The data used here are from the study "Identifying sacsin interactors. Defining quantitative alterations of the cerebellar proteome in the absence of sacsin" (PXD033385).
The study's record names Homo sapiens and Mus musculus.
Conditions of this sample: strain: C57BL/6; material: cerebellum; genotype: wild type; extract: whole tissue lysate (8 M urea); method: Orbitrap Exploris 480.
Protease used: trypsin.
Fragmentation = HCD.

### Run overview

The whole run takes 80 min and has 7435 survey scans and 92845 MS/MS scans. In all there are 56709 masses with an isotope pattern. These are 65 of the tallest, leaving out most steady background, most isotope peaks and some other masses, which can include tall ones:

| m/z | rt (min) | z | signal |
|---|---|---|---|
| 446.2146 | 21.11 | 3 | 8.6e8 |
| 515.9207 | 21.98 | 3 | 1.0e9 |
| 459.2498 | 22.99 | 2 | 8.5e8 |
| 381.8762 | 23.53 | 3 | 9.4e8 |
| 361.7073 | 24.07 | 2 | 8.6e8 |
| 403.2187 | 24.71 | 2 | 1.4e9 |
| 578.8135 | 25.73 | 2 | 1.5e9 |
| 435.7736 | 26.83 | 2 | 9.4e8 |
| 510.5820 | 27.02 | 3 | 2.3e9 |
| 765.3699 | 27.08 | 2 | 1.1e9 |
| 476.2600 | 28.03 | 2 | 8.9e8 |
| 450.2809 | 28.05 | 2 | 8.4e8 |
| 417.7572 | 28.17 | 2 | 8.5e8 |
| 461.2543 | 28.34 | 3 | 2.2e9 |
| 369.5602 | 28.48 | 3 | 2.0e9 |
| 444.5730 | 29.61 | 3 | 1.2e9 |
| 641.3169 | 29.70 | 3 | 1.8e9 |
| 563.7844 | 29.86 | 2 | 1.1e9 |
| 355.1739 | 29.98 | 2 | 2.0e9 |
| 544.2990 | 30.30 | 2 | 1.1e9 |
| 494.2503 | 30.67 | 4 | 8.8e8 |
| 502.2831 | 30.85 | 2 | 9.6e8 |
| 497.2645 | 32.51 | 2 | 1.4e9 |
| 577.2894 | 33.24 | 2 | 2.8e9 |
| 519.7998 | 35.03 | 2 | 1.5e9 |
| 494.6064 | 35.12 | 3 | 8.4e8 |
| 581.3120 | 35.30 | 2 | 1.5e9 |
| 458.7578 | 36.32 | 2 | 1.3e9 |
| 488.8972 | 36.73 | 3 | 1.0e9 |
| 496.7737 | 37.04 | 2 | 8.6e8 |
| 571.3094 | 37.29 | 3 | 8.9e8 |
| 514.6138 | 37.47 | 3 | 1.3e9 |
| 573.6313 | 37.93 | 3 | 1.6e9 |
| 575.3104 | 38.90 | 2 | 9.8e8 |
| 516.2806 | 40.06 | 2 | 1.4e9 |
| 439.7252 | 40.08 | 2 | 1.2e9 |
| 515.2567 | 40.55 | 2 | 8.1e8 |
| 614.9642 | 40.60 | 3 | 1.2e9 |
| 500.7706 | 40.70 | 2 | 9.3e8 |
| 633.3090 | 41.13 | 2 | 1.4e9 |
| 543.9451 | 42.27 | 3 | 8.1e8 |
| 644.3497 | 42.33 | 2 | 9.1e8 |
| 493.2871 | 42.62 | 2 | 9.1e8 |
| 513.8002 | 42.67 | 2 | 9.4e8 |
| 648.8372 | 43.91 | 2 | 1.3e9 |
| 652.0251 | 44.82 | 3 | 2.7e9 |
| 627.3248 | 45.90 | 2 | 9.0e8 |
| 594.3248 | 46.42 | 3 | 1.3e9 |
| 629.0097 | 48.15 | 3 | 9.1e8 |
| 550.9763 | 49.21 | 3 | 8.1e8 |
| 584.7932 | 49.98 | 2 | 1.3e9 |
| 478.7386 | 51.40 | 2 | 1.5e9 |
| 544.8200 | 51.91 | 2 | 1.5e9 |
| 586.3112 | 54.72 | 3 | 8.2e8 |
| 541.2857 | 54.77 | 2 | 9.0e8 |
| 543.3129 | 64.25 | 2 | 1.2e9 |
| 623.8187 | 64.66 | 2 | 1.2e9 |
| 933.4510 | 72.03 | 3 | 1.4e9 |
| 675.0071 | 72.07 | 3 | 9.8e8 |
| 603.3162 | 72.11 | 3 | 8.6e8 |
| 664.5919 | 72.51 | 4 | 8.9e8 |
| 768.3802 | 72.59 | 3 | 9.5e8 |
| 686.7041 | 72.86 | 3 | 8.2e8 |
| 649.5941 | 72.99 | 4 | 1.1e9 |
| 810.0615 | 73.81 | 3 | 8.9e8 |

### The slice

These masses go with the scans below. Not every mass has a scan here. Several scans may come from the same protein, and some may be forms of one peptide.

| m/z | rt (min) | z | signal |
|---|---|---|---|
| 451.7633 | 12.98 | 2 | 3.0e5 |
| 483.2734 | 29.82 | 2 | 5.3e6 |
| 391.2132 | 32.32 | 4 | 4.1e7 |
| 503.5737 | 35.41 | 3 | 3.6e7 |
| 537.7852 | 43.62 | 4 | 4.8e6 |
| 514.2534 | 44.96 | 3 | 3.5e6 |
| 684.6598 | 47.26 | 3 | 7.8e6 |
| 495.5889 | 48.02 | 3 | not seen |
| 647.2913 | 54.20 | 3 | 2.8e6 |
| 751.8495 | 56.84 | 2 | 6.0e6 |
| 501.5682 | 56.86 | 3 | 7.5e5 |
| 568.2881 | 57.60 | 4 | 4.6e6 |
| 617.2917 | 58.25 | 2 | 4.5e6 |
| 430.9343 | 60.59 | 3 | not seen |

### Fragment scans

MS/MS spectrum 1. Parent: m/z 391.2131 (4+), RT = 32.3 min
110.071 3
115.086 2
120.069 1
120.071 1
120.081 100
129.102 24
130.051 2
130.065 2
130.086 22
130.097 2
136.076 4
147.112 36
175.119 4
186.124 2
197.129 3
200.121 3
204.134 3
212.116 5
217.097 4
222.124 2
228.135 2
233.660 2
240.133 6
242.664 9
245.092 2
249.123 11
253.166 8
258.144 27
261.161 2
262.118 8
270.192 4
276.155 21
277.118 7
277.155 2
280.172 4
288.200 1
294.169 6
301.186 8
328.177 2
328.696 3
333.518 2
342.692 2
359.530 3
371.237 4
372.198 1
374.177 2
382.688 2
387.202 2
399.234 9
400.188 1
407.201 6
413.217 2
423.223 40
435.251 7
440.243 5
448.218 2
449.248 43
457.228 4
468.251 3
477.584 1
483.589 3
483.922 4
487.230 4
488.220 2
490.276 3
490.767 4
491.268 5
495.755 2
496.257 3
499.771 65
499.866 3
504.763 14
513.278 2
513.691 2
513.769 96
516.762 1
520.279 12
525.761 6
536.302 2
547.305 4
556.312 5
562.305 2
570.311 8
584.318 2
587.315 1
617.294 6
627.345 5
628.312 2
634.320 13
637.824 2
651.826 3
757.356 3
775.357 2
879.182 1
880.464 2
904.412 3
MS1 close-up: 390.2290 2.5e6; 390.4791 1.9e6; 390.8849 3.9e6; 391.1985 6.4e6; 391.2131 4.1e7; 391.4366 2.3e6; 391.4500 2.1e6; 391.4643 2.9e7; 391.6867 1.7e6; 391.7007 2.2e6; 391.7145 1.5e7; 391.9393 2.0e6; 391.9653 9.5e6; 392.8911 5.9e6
Annotated peaks:
* 147.112 = y1 +K
* 276.155 = y2 +E
* 423.223 = y3 +F
* 212.116 = y3++
* 536.302 = y4 +L
* 468.251 = y7++ +RNE
* 525.761 = y8++ +D
* 483.589 = y11+++ +REL
* 270.192 = b2 +LR
* 399.234 = b3 +E
* 200.121 = b3++
* 627.345 = b5 +LD
* 449.248 = b7++ +RN
* 513.769 = b8++ +E
* 570.311 = b9++ +L
* 129.102 = y1-H2O
* 130.086 = y1-NH3
* 258.144 = y2-H2O
* 516.762 = y8-H2O++
* 637.824 = y10-H2O++
* 253.166 = b2-NH3
* 880.464 = b7-NH3
* 440.243 = b7-H2O++
* 504.763 = b8-H2O++
* 371.237 = a3
* 249.123 = internal-FE-CO
* 261.161 = internal-LF
* 277.118 = internal-FE
* 513.278 = internal-RNEL
* 120.081 = immonium F
* 483.922 = y11+++ isotope
First choice: LRELDRNELFEK - 0.99
From: Dynamin-like GTPase OPA1, mitochondrial (Opa1, P58281)

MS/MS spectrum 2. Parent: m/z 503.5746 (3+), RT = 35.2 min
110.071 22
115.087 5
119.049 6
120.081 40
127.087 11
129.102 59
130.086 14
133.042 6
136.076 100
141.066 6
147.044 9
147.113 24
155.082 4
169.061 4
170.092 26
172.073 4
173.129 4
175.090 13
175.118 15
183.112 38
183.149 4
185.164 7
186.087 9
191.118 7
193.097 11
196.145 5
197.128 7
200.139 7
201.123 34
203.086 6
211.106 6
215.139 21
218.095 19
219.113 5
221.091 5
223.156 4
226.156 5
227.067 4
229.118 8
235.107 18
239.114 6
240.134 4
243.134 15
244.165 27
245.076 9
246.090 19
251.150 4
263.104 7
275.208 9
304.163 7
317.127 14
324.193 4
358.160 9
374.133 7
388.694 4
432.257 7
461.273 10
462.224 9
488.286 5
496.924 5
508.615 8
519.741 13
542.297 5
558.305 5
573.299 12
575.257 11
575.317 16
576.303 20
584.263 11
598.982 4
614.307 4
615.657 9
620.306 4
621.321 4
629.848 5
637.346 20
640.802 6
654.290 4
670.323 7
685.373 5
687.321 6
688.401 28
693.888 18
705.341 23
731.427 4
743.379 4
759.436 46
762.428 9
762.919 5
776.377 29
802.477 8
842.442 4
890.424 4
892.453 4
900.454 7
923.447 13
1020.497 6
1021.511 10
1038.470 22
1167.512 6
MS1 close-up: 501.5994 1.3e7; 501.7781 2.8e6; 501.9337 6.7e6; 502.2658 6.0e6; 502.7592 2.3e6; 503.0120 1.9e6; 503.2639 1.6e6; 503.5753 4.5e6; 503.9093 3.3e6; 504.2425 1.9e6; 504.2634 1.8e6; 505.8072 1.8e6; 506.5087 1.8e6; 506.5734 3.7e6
Annotated peaks:
* 147.113 = y1 +K
* 275.208 = y2 +K
* 461.273 = y4 +GE
* 576.303 = y5 +D
* 705.341 = y6 +E
* 776.377 = y7 +A
* 388.694 = y7++
* 923.447 = y8 +F
* 462.224 = y8++
* 1038.470 = y9 +D
* 519.741 = y9++
* 1167.512 = y10 +E
* 584.263 = y10++
* 640.802 = y11++ +L
* 229.118 = b2 +EV
* 129.102 = y1-H2O
* 130.086 = y1-NH3
* 687.321 = y6-H2O
* 575.257 = y10-H2O++
* 211.106 = b2-H2O
* 324.193 = b3-H2O
* 201.123 = a2
* 358.160 = internal-LED
* 120.081 = immonium F
First choice: EVLEDFAEDGEKK - 0.99
From: Dynamin-like GTPase OPA1, mitochondrial (Opa1, P58281)

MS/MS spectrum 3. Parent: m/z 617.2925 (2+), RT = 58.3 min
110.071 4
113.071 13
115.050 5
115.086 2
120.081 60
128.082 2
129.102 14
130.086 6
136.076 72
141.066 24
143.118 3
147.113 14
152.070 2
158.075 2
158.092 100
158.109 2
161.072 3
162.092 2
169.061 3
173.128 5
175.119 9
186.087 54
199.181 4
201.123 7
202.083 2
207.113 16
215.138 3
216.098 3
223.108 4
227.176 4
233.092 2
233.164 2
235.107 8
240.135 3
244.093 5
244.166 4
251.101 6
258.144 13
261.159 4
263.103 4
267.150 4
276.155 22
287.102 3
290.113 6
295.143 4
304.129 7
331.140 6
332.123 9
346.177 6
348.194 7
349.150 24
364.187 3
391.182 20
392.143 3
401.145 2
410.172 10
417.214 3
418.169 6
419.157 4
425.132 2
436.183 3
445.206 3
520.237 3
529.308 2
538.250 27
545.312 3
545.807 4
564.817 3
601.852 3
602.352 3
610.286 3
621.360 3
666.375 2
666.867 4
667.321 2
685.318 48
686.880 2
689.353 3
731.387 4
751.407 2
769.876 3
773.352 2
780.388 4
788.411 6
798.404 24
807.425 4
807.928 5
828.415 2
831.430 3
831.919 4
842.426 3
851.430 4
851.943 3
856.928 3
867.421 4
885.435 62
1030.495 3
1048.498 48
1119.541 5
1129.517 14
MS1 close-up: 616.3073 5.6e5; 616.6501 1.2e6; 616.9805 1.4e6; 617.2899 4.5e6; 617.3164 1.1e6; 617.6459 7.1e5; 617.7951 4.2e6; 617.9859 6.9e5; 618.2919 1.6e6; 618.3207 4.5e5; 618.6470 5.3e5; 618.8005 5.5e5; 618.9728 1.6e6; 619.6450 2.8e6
Annotated peaks:
* 147.113 = y1 +K
* 276.155 = y2 +E
* 391.182 = y3 +D
* 538.250 = y4 +F
* 685.318 = y5 +F
* 798.404 = y6 +I
* 885.435 = y7 +S
* 1048.498 = y8 +Y
* 1119.541 = y9 +A
* 186.087 = b2 +NA
* 349.150 = b3 +Y
* 436.183 = b4 +S
* 129.102 = y1-H2O
* 130.086 = y1-NH3
* 258.144 = y2-H2O
* 520.237 = y4-H2O
* 780.388 = y6-H2O
* 867.421 = y7-H2O
* 1030.495 = y8-H2O
* 169.061 = b2-NH3
* 331.140 = b3-H2O
* 332.123 = b3-NH3
* 418.169 = b4-H2O
* 419.157 = b4-NH3
* 158.092 = a2
* 173.128 = internal-SI-CO
* 201.123 = internal-SI
* 207.113 = internal-AY-CO
* 223.108 = internal-YS-CO
* 233.092 = internal-YS-H2O
* 233.164 = internal-IF-CO
* 235.107 = internal-AY
* 251.101 = internal-YS
* 261.159 = internal-IF
* 263.103 = internal-FD
* 267.150 = internal-FF-CO
* 295.143 = internal-FF
* 346.177 = internal-YSI-H2O
* 348.194 = internal-SIF
* 364.187 = internal-YSI
* 392.143 = internal-FDE
* 410.172 = internal-FFD
* 120.081 = immonium F
* 136.076 = immonium Y
First choice: NAYSIFFDEK - 0.99
From: Synaptotagmin-12 (Syt12, Q920N7)

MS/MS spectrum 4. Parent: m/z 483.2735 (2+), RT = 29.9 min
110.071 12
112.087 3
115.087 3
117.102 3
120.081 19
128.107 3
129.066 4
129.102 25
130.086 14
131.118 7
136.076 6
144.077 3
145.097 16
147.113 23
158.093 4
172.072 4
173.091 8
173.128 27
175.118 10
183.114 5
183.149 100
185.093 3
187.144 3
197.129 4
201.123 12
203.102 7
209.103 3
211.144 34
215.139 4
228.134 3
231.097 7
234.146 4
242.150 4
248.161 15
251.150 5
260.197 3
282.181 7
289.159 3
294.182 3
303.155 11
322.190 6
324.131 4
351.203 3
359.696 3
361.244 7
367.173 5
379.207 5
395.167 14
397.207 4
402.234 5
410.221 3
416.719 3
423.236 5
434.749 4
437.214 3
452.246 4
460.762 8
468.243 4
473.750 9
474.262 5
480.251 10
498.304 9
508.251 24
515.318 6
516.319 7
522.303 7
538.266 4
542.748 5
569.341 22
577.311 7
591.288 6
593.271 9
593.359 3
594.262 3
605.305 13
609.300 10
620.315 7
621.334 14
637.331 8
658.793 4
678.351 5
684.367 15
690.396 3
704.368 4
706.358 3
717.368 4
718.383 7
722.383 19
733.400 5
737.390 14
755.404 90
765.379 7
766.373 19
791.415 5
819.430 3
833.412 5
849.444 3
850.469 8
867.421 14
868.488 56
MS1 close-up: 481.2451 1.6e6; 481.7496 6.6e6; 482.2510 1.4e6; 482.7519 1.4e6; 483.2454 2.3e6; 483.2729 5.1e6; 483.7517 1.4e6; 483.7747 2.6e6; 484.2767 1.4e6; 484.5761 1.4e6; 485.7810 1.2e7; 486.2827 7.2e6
Annotated peaks:
* 147.113 = y1 +K
* 260.197 = y2 +I
* 498.304 = y4 +TH
* 569.341 = y5 +A
* 755.404 = y7 +EG
* 211.144 = b2 +IP
* 397.207 = b4 +EG
* 468.243 = b5 +A
* 706.358 = b7 +TH
* 819.430 = b8 +I
* 410.221 = b8++
* 129.102 = y1-H2O
* 130.086 = y1-NH3
* 737.390 = y7-H2O
* 183.149 = a2
* 367.173 = internal-GATH
* 423.236 = internal-ATHI
* 593.271 = internal-PEGATH
* 110.071 = immonium H
First choice: IPEGATHIK - 0.45; alternatively PIEGATHIK - 0.45
From: A disintegrin and metalloproteinase with thrombospondin motifs 5 (Adamts5, Q9R001), if the peptide is right

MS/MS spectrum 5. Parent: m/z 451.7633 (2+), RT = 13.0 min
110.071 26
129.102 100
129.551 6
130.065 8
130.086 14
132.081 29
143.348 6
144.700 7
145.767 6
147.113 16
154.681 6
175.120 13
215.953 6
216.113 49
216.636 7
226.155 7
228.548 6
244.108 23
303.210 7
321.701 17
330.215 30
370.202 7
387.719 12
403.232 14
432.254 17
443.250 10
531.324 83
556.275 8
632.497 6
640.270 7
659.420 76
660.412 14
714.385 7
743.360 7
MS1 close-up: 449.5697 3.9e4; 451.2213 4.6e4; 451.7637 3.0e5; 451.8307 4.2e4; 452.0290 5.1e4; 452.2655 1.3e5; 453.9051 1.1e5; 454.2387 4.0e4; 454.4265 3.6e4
Annotated peaks:
* 147.113 = y1 +K
* 303.210 = y2 +R
* 432.254 = y3 +E
* 531.324 = y4 +V
* 659.420 = y5 +K
* 330.215 = y5++
* 244.108 = b2 +GW
* 129.102 = y1-H2O
* 130.086 = y1-NH3
* 321.701 = y5-NH3++
* 370.202 = b6-NH3++
* 216.113 = a2
* 443.250 = prec-NH3++
First choice: GWKVERK - 0.99
From: Elongation factor 1-alpha 2 (Eef1a2, P62631)

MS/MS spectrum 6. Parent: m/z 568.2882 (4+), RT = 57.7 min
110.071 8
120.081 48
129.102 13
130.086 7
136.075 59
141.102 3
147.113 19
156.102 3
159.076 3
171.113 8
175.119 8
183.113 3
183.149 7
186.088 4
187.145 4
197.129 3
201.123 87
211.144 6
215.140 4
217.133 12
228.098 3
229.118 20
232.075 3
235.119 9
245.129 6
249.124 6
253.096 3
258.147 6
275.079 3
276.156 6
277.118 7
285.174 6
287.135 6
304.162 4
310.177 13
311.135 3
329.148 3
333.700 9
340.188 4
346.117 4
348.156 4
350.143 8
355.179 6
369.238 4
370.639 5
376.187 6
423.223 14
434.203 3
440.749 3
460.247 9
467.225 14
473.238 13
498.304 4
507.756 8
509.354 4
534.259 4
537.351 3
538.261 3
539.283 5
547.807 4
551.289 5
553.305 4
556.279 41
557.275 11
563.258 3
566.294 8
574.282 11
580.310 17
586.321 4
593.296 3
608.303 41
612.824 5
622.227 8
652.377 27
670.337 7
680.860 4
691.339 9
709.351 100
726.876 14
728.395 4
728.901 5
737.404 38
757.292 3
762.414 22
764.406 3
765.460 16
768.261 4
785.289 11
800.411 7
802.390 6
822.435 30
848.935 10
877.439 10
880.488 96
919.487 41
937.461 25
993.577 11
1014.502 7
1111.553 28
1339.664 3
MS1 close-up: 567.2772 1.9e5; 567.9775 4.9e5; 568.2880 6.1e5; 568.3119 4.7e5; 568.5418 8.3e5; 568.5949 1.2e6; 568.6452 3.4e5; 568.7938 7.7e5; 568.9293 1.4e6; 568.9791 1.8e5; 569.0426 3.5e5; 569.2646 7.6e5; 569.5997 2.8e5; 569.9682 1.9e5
Annotated peaks:
* 147.113 = y1 +K
* 310.177 = y2 +Y
* 762.414 = y7
* 877.439 = y8 +D
* 1014.502 = y9 +H
* 507.756 = y9++
* 1111.553 = y10 +P
* 556.279 = y10++
* 612.824 = y11++ +I
* 1339.664 = y12 +D
* 670.337 = y12++
* 726.876 = y13++ +L
* 800.411 = y14++ +F
* 848.935 = y15++ +P
* 566.294 = y15+++
* 171.113 = b2 +IG
* 258.147 = b3 +S
* 574.282 = b6 +TTN
* 129.102 = y1-H2O
* 130.086 = y1-NH3
* 350.143 = internal-PHD
* 376.187 = internal-FLD
* 473.238 = internal-PFLD
* 586.321 = internal-PFLDI
* 110.071 = immonium H
* 120.081 = immonium F
* 136.075 = immonium Y
First choice: IGSTTNPFLDIPHDPNAAVYK - 0.90
From: PH and SEC7 domain-containing protein 3 (Psd3, Q2PFD7)
Another precursor seems to contribute: FEAC[Carbamidomethyl]NYPLELYER (3+), giving y1 175.119, b2 277.118, y2 304.162, b3 348.156, y3 467.225, y4 580.310, b5 622.227, y5 709.351, b6 785.289, y6 822.435, y7 919.487

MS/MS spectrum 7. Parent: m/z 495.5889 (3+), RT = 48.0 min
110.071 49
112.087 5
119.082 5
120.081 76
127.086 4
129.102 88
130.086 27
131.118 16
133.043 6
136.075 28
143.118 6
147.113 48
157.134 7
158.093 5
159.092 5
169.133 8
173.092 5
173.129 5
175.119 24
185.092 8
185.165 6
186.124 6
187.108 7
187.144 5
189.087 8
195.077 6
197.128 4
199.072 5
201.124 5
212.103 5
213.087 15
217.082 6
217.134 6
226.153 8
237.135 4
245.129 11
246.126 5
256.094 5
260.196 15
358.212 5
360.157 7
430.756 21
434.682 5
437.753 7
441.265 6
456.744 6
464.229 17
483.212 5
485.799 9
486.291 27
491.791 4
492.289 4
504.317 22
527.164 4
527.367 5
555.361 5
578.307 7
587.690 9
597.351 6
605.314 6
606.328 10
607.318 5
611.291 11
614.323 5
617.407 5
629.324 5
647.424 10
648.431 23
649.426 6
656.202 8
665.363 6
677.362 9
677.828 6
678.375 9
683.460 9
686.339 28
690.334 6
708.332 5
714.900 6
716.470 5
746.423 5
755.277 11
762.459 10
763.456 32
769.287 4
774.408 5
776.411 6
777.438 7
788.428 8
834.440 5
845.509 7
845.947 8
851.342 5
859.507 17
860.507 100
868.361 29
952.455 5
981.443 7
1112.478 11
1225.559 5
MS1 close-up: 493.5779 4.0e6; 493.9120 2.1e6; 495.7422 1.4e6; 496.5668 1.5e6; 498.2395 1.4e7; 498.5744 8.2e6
Annotated peaks:
* 147.113 = y1 +K
* 260.196 = y2 +I
* 504.317 = y4 +PF
* 617.407 = y5 +L
* 716.470 = y6 +V
* 845.509 = y7 +E
* 491.791 = y8++ +H
* 606.328 = y10++ +ND
* 686.339 = y11++ +C[Carbamidomethyl]
* 769.287 = b6
* 868.361 = b7 +V
* 434.682 = b7++
* 981.443 = b8 +L
* 1225.559 = b10 +PF
* 129.102 = y1-H2O
* 130.086 = y1-NH3
* 677.828 = y11-NH3++
* 851.342 = b7-NH3
* 246.126 = a2
* 358.212 = internal-LPF
* 527.164 = internal-C[Carbamidomethyl]NDH
* 110.071 = immonium H
* 120.081 = immonium F
* 133.043 = immonium C(cam)
* 492.289 = y8++ isotope
First choice: LC[Carbamidomethyl]NDHEVLPFIK - 0.99
From: Heterogeneous nuclear ribonucleoprotein L-like (Hnrnpll, Q921F4)

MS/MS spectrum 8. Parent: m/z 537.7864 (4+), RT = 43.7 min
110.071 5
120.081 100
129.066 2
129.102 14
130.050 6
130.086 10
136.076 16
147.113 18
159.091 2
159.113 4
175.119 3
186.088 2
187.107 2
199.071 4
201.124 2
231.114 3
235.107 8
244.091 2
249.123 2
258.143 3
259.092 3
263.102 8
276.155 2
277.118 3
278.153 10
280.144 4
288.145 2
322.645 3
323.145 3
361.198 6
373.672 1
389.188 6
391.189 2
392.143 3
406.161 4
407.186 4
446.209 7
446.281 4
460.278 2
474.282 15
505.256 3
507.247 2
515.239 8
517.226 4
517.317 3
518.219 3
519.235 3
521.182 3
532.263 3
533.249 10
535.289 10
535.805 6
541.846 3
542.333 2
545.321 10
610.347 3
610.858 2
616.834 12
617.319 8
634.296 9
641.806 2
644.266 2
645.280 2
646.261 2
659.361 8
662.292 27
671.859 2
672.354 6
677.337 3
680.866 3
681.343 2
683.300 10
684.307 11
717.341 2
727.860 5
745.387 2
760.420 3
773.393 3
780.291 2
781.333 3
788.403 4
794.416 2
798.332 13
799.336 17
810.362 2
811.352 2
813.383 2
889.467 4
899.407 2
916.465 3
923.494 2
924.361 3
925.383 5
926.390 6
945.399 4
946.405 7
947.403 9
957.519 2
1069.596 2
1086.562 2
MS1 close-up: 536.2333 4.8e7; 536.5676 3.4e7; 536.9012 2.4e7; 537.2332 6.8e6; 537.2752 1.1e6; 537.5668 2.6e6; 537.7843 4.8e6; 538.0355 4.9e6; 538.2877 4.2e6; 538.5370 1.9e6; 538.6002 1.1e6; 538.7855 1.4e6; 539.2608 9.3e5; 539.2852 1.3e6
Annotated peaks:
* 147.113 = y1 +K
* 276.155 = y2 +E
* 460.278 = y4 +LA
* 672.354 = y6 +PD
* 1069.596 = y10
* 616.834 = y11++ +Y
* 680.866 = y12++ +Q
* 745.387 = y13++ +E
* 361.198 = b3 +RGF
* 474.282 = b4 +L
* 545.321 = b5 +A
* 659.361 = b6 +N
* 788.403 = b7 +E
* 916.465 = b8 +Q
* 129.102 = y1-H2O
* 130.086 = y1-NH3
* 258.143 = y2-H2O
* 671.859 = y12-H2O++
* 120.081 = immonium F
* 136.076 = immonium Y
First choice: RGFLANEQYGALRPDLAEK - 0.99
From: 5'(3')-deoxyribonucleotidase, cytosolic type (Nt5c, Q9JM14)
Another precursor seems to contribute: RMTGSEFDFEEMK (3+), giving y2 278.153, b5 533.249, b6 662.292, y6 798.332, y7 945.399

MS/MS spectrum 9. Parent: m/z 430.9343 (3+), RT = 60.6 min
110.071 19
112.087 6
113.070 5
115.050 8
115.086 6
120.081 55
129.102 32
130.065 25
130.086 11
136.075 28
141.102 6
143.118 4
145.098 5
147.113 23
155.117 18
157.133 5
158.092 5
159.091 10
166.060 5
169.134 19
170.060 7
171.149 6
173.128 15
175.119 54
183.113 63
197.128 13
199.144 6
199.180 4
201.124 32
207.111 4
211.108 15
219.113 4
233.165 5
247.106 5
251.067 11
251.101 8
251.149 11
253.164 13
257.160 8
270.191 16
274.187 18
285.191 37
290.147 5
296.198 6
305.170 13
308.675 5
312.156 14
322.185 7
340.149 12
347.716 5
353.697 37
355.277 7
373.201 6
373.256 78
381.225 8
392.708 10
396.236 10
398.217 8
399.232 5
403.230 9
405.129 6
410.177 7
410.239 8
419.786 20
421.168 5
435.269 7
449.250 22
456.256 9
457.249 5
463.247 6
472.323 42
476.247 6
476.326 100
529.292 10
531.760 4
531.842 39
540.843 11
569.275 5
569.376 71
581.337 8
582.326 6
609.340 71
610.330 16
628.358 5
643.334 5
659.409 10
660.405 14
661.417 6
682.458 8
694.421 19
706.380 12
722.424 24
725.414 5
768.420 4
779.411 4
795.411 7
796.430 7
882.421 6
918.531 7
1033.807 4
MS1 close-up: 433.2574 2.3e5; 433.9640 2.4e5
Annotated peaks:
* 175.119 = y1 +R
* 274.187 = y2 +V
* 373.256 = y3 +V
* 472.323 = y4 +V
* 569.376 = y5 +P
* 285.191 = y5++
* 682.458 = y6 +I
* 419.786 = y7++ +R
* 476.326 = y8++ +I
* 540.843 = y9++ +E
* 211.108 = b2 +D[Dehydrated]L
* 340.149 = b3 +E
* 609.340 = b5 +IR
* 305.170 = b5++
* 722.424 = b6 +I
* 410.239 = b7++ +P
* 918.531 = b8 +V
* 158.092 = y1-NH3
* 257.160 = y2-NH3
* 531.842 = y9-H2O++
* 183.113 = a2
* 312.156 = a3
* 581.337 = a5
* 694.421 = a6
* 169.134 = internal-PV-CO
* 171.149 = internal-VV-CO
* 197.128 = internal-PV
* 199.144 = internal-VV
* 270.191 = internal-IR
* 296.198 = internal-PVV
* 381.225 = internal-EIR-H2O
* 399.232 = internal-EIR
* 112.087 = immonium R-NH3
First choice: D[Dehydrated]LEIRIPVVVR - 0.50; alternatively DLE[Dehydrated]IRIPVVVR - 0.35
From: Succinate--CoA ligase [ADP-forming] subunit beta, mitochondrial (Sucla2, Q9Z2I9)

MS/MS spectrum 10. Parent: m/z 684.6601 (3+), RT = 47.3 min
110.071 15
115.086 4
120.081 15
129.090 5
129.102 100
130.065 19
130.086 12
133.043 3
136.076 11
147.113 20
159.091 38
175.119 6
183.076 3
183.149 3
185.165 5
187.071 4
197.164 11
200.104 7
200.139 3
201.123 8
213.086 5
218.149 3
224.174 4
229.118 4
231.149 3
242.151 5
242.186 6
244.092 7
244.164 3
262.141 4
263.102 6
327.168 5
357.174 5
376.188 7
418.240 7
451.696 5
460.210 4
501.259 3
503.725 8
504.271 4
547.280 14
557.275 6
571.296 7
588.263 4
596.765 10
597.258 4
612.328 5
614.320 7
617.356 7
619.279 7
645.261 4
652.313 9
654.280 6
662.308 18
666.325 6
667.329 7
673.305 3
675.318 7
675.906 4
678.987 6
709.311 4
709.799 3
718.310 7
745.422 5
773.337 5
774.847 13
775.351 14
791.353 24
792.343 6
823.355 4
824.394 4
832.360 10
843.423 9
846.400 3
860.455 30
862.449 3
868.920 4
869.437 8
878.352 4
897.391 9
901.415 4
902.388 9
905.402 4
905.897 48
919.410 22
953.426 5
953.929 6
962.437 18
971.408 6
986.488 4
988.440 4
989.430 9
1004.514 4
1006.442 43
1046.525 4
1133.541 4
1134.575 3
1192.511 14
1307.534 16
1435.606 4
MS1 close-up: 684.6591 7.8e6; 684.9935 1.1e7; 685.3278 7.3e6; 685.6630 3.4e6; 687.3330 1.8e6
Annotated peaks:
* 147.113 = y1 +K
* 262.141 = y2 +D
* 418.240 = y3 +R
* 547.280 = y4 +E
* 662.308 = y5 +D
* 791.353 = y6 +E
* 919.410 = y7 +Q
* 460.210 = y7++
* 1006.442 = y8 +S
* 503.725 = y8++
* 1192.511 = y9 +W
* 596.765 = y9++
* 654.280 = y10++ +D
* 1435.606 = y11 +Q
* 718.310 = y11++
* 774.847 = y12++ +L
* 832.360 = y13++ +D
* 905.897 = y14++ +F
* 962.437 = y15++ +I
* 242.186 = b2 +KI
* 745.422 = b6
* 860.455 = b7 +D
* 1046.525 = b8 +W
* 953.426 = b15++
* 129.102 = y1-H2O
* 130.086 = y1-NH3
* 773.337 = y6-H2O
* 902.388 = y7-NH3
* 451.696 = y7-NH3++
* 988.440 = y8-H2O
* 709.799 = y11-NH3++
* 823.355 = y13-H2O++
* 897.391 = y14-NH3++
* 953.929 = y15-NH3++
* 224.174 = b2-H2O
* 843.423 = b7-NH3
* 678.987 = prec-NH3+++
* 201.123 = internal-DL-CO
* 229.118 = internal-DL
* 242.151 = internal-LQ
* 244.092 = internal-QD
* 263.102 = internal-FD
* 357.174 = internal-DLQ
* 376.188 = internal-IFD
* 120.081 = immonium F
* 159.091 = immonium W
* 775.351 = y12++ isotope
First choice: KIFDLQDWSQEDERDK - 0.99
From: Succinate--CoA ligase [ADP-forming] subunit beta, mitochondrial (Sucla2, Q9Z2I9)

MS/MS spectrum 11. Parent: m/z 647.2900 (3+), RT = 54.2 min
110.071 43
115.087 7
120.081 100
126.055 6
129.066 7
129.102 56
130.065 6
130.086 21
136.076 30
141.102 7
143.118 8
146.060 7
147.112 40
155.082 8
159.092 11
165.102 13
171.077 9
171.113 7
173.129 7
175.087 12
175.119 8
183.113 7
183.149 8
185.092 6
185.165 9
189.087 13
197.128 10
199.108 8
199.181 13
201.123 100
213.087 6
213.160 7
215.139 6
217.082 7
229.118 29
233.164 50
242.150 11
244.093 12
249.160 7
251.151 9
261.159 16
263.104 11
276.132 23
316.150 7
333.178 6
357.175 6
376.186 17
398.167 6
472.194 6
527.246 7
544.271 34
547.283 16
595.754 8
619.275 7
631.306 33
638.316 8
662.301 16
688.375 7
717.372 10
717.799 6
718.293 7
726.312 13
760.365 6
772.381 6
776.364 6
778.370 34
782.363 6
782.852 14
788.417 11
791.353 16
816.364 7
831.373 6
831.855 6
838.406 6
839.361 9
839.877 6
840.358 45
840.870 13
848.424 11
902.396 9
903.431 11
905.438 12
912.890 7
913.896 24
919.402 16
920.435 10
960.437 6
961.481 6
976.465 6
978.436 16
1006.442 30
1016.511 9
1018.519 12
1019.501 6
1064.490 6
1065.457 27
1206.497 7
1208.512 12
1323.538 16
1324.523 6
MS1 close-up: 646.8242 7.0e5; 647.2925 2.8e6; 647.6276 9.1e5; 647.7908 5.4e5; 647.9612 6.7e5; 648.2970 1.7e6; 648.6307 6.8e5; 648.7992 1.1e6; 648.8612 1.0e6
Compared with scan 10, this peptide measures about 112.11 Da lighter. Shared peaks include scan 10's y1, y4, y5, y6, y7 and y8.
Annotated peaks:
* 147.112 = y1 +K
* 547.283 = y4 +ERD
* 662.301 = y5 +D
* 791.353 = y6 +E
* 919.402 = y7 +Q
* 1006.442 = y8 +S
* 1208.512 = y9 +W[Oxidation]
* 1323.538 = y10 +D
* 726.312 = y11++ +Q
* 782.852 = y12++ +L
* 840.358 = y13++ +D
* 913.896 = y14++ +F
* 261.159 = b2 +IF
* 376.186 = b3 +D
* 839.877 = b13++
* 129.102 = y1-H2O
* 130.086 = y1-NH3
* 902.396 = y7-NH3
* 595.754 = y9-H2O++
* 717.799 = y11-NH3++
* 831.855 = y13-NH3++
* 233.164 = a2
* 357.175 = internal-DLQ
* 120.081 = immonium F
* 159.092 = immonium W
First choice: IFDLQDW[Oxidation]SQEDERDK - 0.90
From: Succinate--CoA ligase [ADP-forming] subunit beta, mitochondrial (Sucla2, Q9Z2I9)

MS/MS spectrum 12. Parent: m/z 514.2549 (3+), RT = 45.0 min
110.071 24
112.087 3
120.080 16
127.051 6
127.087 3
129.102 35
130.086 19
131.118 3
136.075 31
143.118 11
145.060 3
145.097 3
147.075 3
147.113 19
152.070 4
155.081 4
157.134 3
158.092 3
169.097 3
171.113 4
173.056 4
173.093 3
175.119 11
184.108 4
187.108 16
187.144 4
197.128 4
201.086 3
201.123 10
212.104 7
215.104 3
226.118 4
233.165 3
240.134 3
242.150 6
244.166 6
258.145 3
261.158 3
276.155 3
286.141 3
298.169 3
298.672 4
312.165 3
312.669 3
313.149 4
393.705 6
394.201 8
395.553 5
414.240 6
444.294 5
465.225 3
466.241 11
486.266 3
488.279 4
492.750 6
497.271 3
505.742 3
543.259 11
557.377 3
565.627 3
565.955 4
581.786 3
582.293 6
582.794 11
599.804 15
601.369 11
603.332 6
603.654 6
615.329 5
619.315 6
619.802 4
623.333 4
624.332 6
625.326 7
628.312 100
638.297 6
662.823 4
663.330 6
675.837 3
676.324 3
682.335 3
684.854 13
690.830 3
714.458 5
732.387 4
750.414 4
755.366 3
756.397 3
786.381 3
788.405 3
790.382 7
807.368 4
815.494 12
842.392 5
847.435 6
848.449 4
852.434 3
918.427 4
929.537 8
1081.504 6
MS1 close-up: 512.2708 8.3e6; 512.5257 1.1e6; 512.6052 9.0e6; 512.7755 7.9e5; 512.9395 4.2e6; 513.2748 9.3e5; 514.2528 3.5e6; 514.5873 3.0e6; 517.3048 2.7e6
Annotated peaks:
* 175.119 = y1 +R
* 466.241 = y4 +SFG
* 638.297 = y6 +GD
* 842.392 = y8 +GF
* 543.259 = y10++ +SR
* 599.804 = y11++ +L
* 628.312 = y12++ +G
* 684.854 = y13++ +I
* 173.056 = b2 +GD
* 286.141 = b3 +I
* 756.397 = b8
* 581.786 = b12++
* 158.092 = y1-NH3
* 619.315 = y12-H2O++
* 619.802 = y12-NH3++
* 675.837 = y13-H2O++
* 145.060 = a2
* 258.145 = a3
* 112.087 = immonium R-NH3
* 120.080 = immonium F
First choice: GDIGLSRGFGDSFGR - 0.99
From: Myelin expression factor 2 (Myef2, Q8C854)

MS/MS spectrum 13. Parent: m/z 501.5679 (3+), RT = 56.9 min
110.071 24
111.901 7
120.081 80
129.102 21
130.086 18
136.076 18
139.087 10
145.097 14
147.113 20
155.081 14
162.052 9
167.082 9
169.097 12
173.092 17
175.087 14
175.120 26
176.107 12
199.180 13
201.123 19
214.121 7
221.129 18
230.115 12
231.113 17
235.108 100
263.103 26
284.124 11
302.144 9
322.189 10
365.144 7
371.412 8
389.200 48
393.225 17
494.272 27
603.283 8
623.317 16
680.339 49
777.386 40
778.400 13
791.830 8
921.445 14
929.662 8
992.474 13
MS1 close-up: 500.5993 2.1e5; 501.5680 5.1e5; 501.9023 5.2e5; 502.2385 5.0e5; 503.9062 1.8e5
Annotated peaks:
* 175.120 = y1 +R
* 322.189 = y2 +F
* 393.225 = y3 +A
* 494.272 = y4 +T
* 623.317 = y5 +E
* 680.339 = y6 +G
* 777.386 = y7 +P
* 389.200 = y7++
* 921.445 = y9 +GS
* 992.474 = y10 +A
* 263.103 = b2 +DF
* 235.108 = a2
* 145.097 = internal-TA-CO
* 155.081 = internal-PG
* 173.092 = internal-TA
* 230.115 = internal-TAG
* 284.124 = internal-PGE
* 603.283 = internal-PGETAF
* 120.081 = immonium F
First choice: DFFTAGSPGETAFR - 0.99
From: Dynamin-like GTPase OPA1, mitochondrial (Opa1, P58281)

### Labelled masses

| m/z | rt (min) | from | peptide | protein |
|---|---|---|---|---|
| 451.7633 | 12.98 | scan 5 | GWKVERK | Eef1a2 |
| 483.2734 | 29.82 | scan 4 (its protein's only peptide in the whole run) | IPEGATHIK (only a guess) | Adamts5, if the peptide is right (rests on one peptide) |
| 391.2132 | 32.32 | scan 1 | LRELDRNELFEK | Opa1 |
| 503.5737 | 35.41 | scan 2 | EVLEDFAEDGEKK | Opa1 |
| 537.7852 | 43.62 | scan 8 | RGFLANEQYGALRPDLAEK | Nt5c |
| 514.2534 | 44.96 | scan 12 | GDIGLSRGFGDSFGR | Myef2 |
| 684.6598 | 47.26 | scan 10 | KIFDLQDWSQEDERDK | Sucla2 |
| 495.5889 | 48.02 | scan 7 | LC[Carbamidomethyl]NDHEVLPFIK | Hnrnpll |
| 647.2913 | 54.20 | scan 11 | IFDLQDW[Oxidation]SQEDERDK | Sucla2 |
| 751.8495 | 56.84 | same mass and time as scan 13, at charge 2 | DFFTAGSPGETAFR | Opa1 |
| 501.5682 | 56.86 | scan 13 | DFFTAGSPGETAFR | Opa1 |
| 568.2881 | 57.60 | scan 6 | IGSTTNPFLDIPHDPNAAVYK | Psd3 |
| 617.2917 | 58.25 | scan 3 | NAYSIFFDEK | Syt12 |
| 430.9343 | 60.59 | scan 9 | D[Dehydrated]LEIRIPVVVR (site uncertain) | Sucla2 |

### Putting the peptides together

- Scans 1, 2 and 13: 3 peptides of Dynamin-like GTPase OPA1, mitochondrial (Opa1, P58281). These scans cover residues 181-194, 585-596 and 912-924 of its 960 residues.
- Scans 9, 10 and 11: 3 peptides of Succinate--CoA ligase [ADP-forming] subunit beta, mitochondrial (Sucla2, Q9Z2I9). These scans cover residues 287-302 and 397-407 of its 463 residues.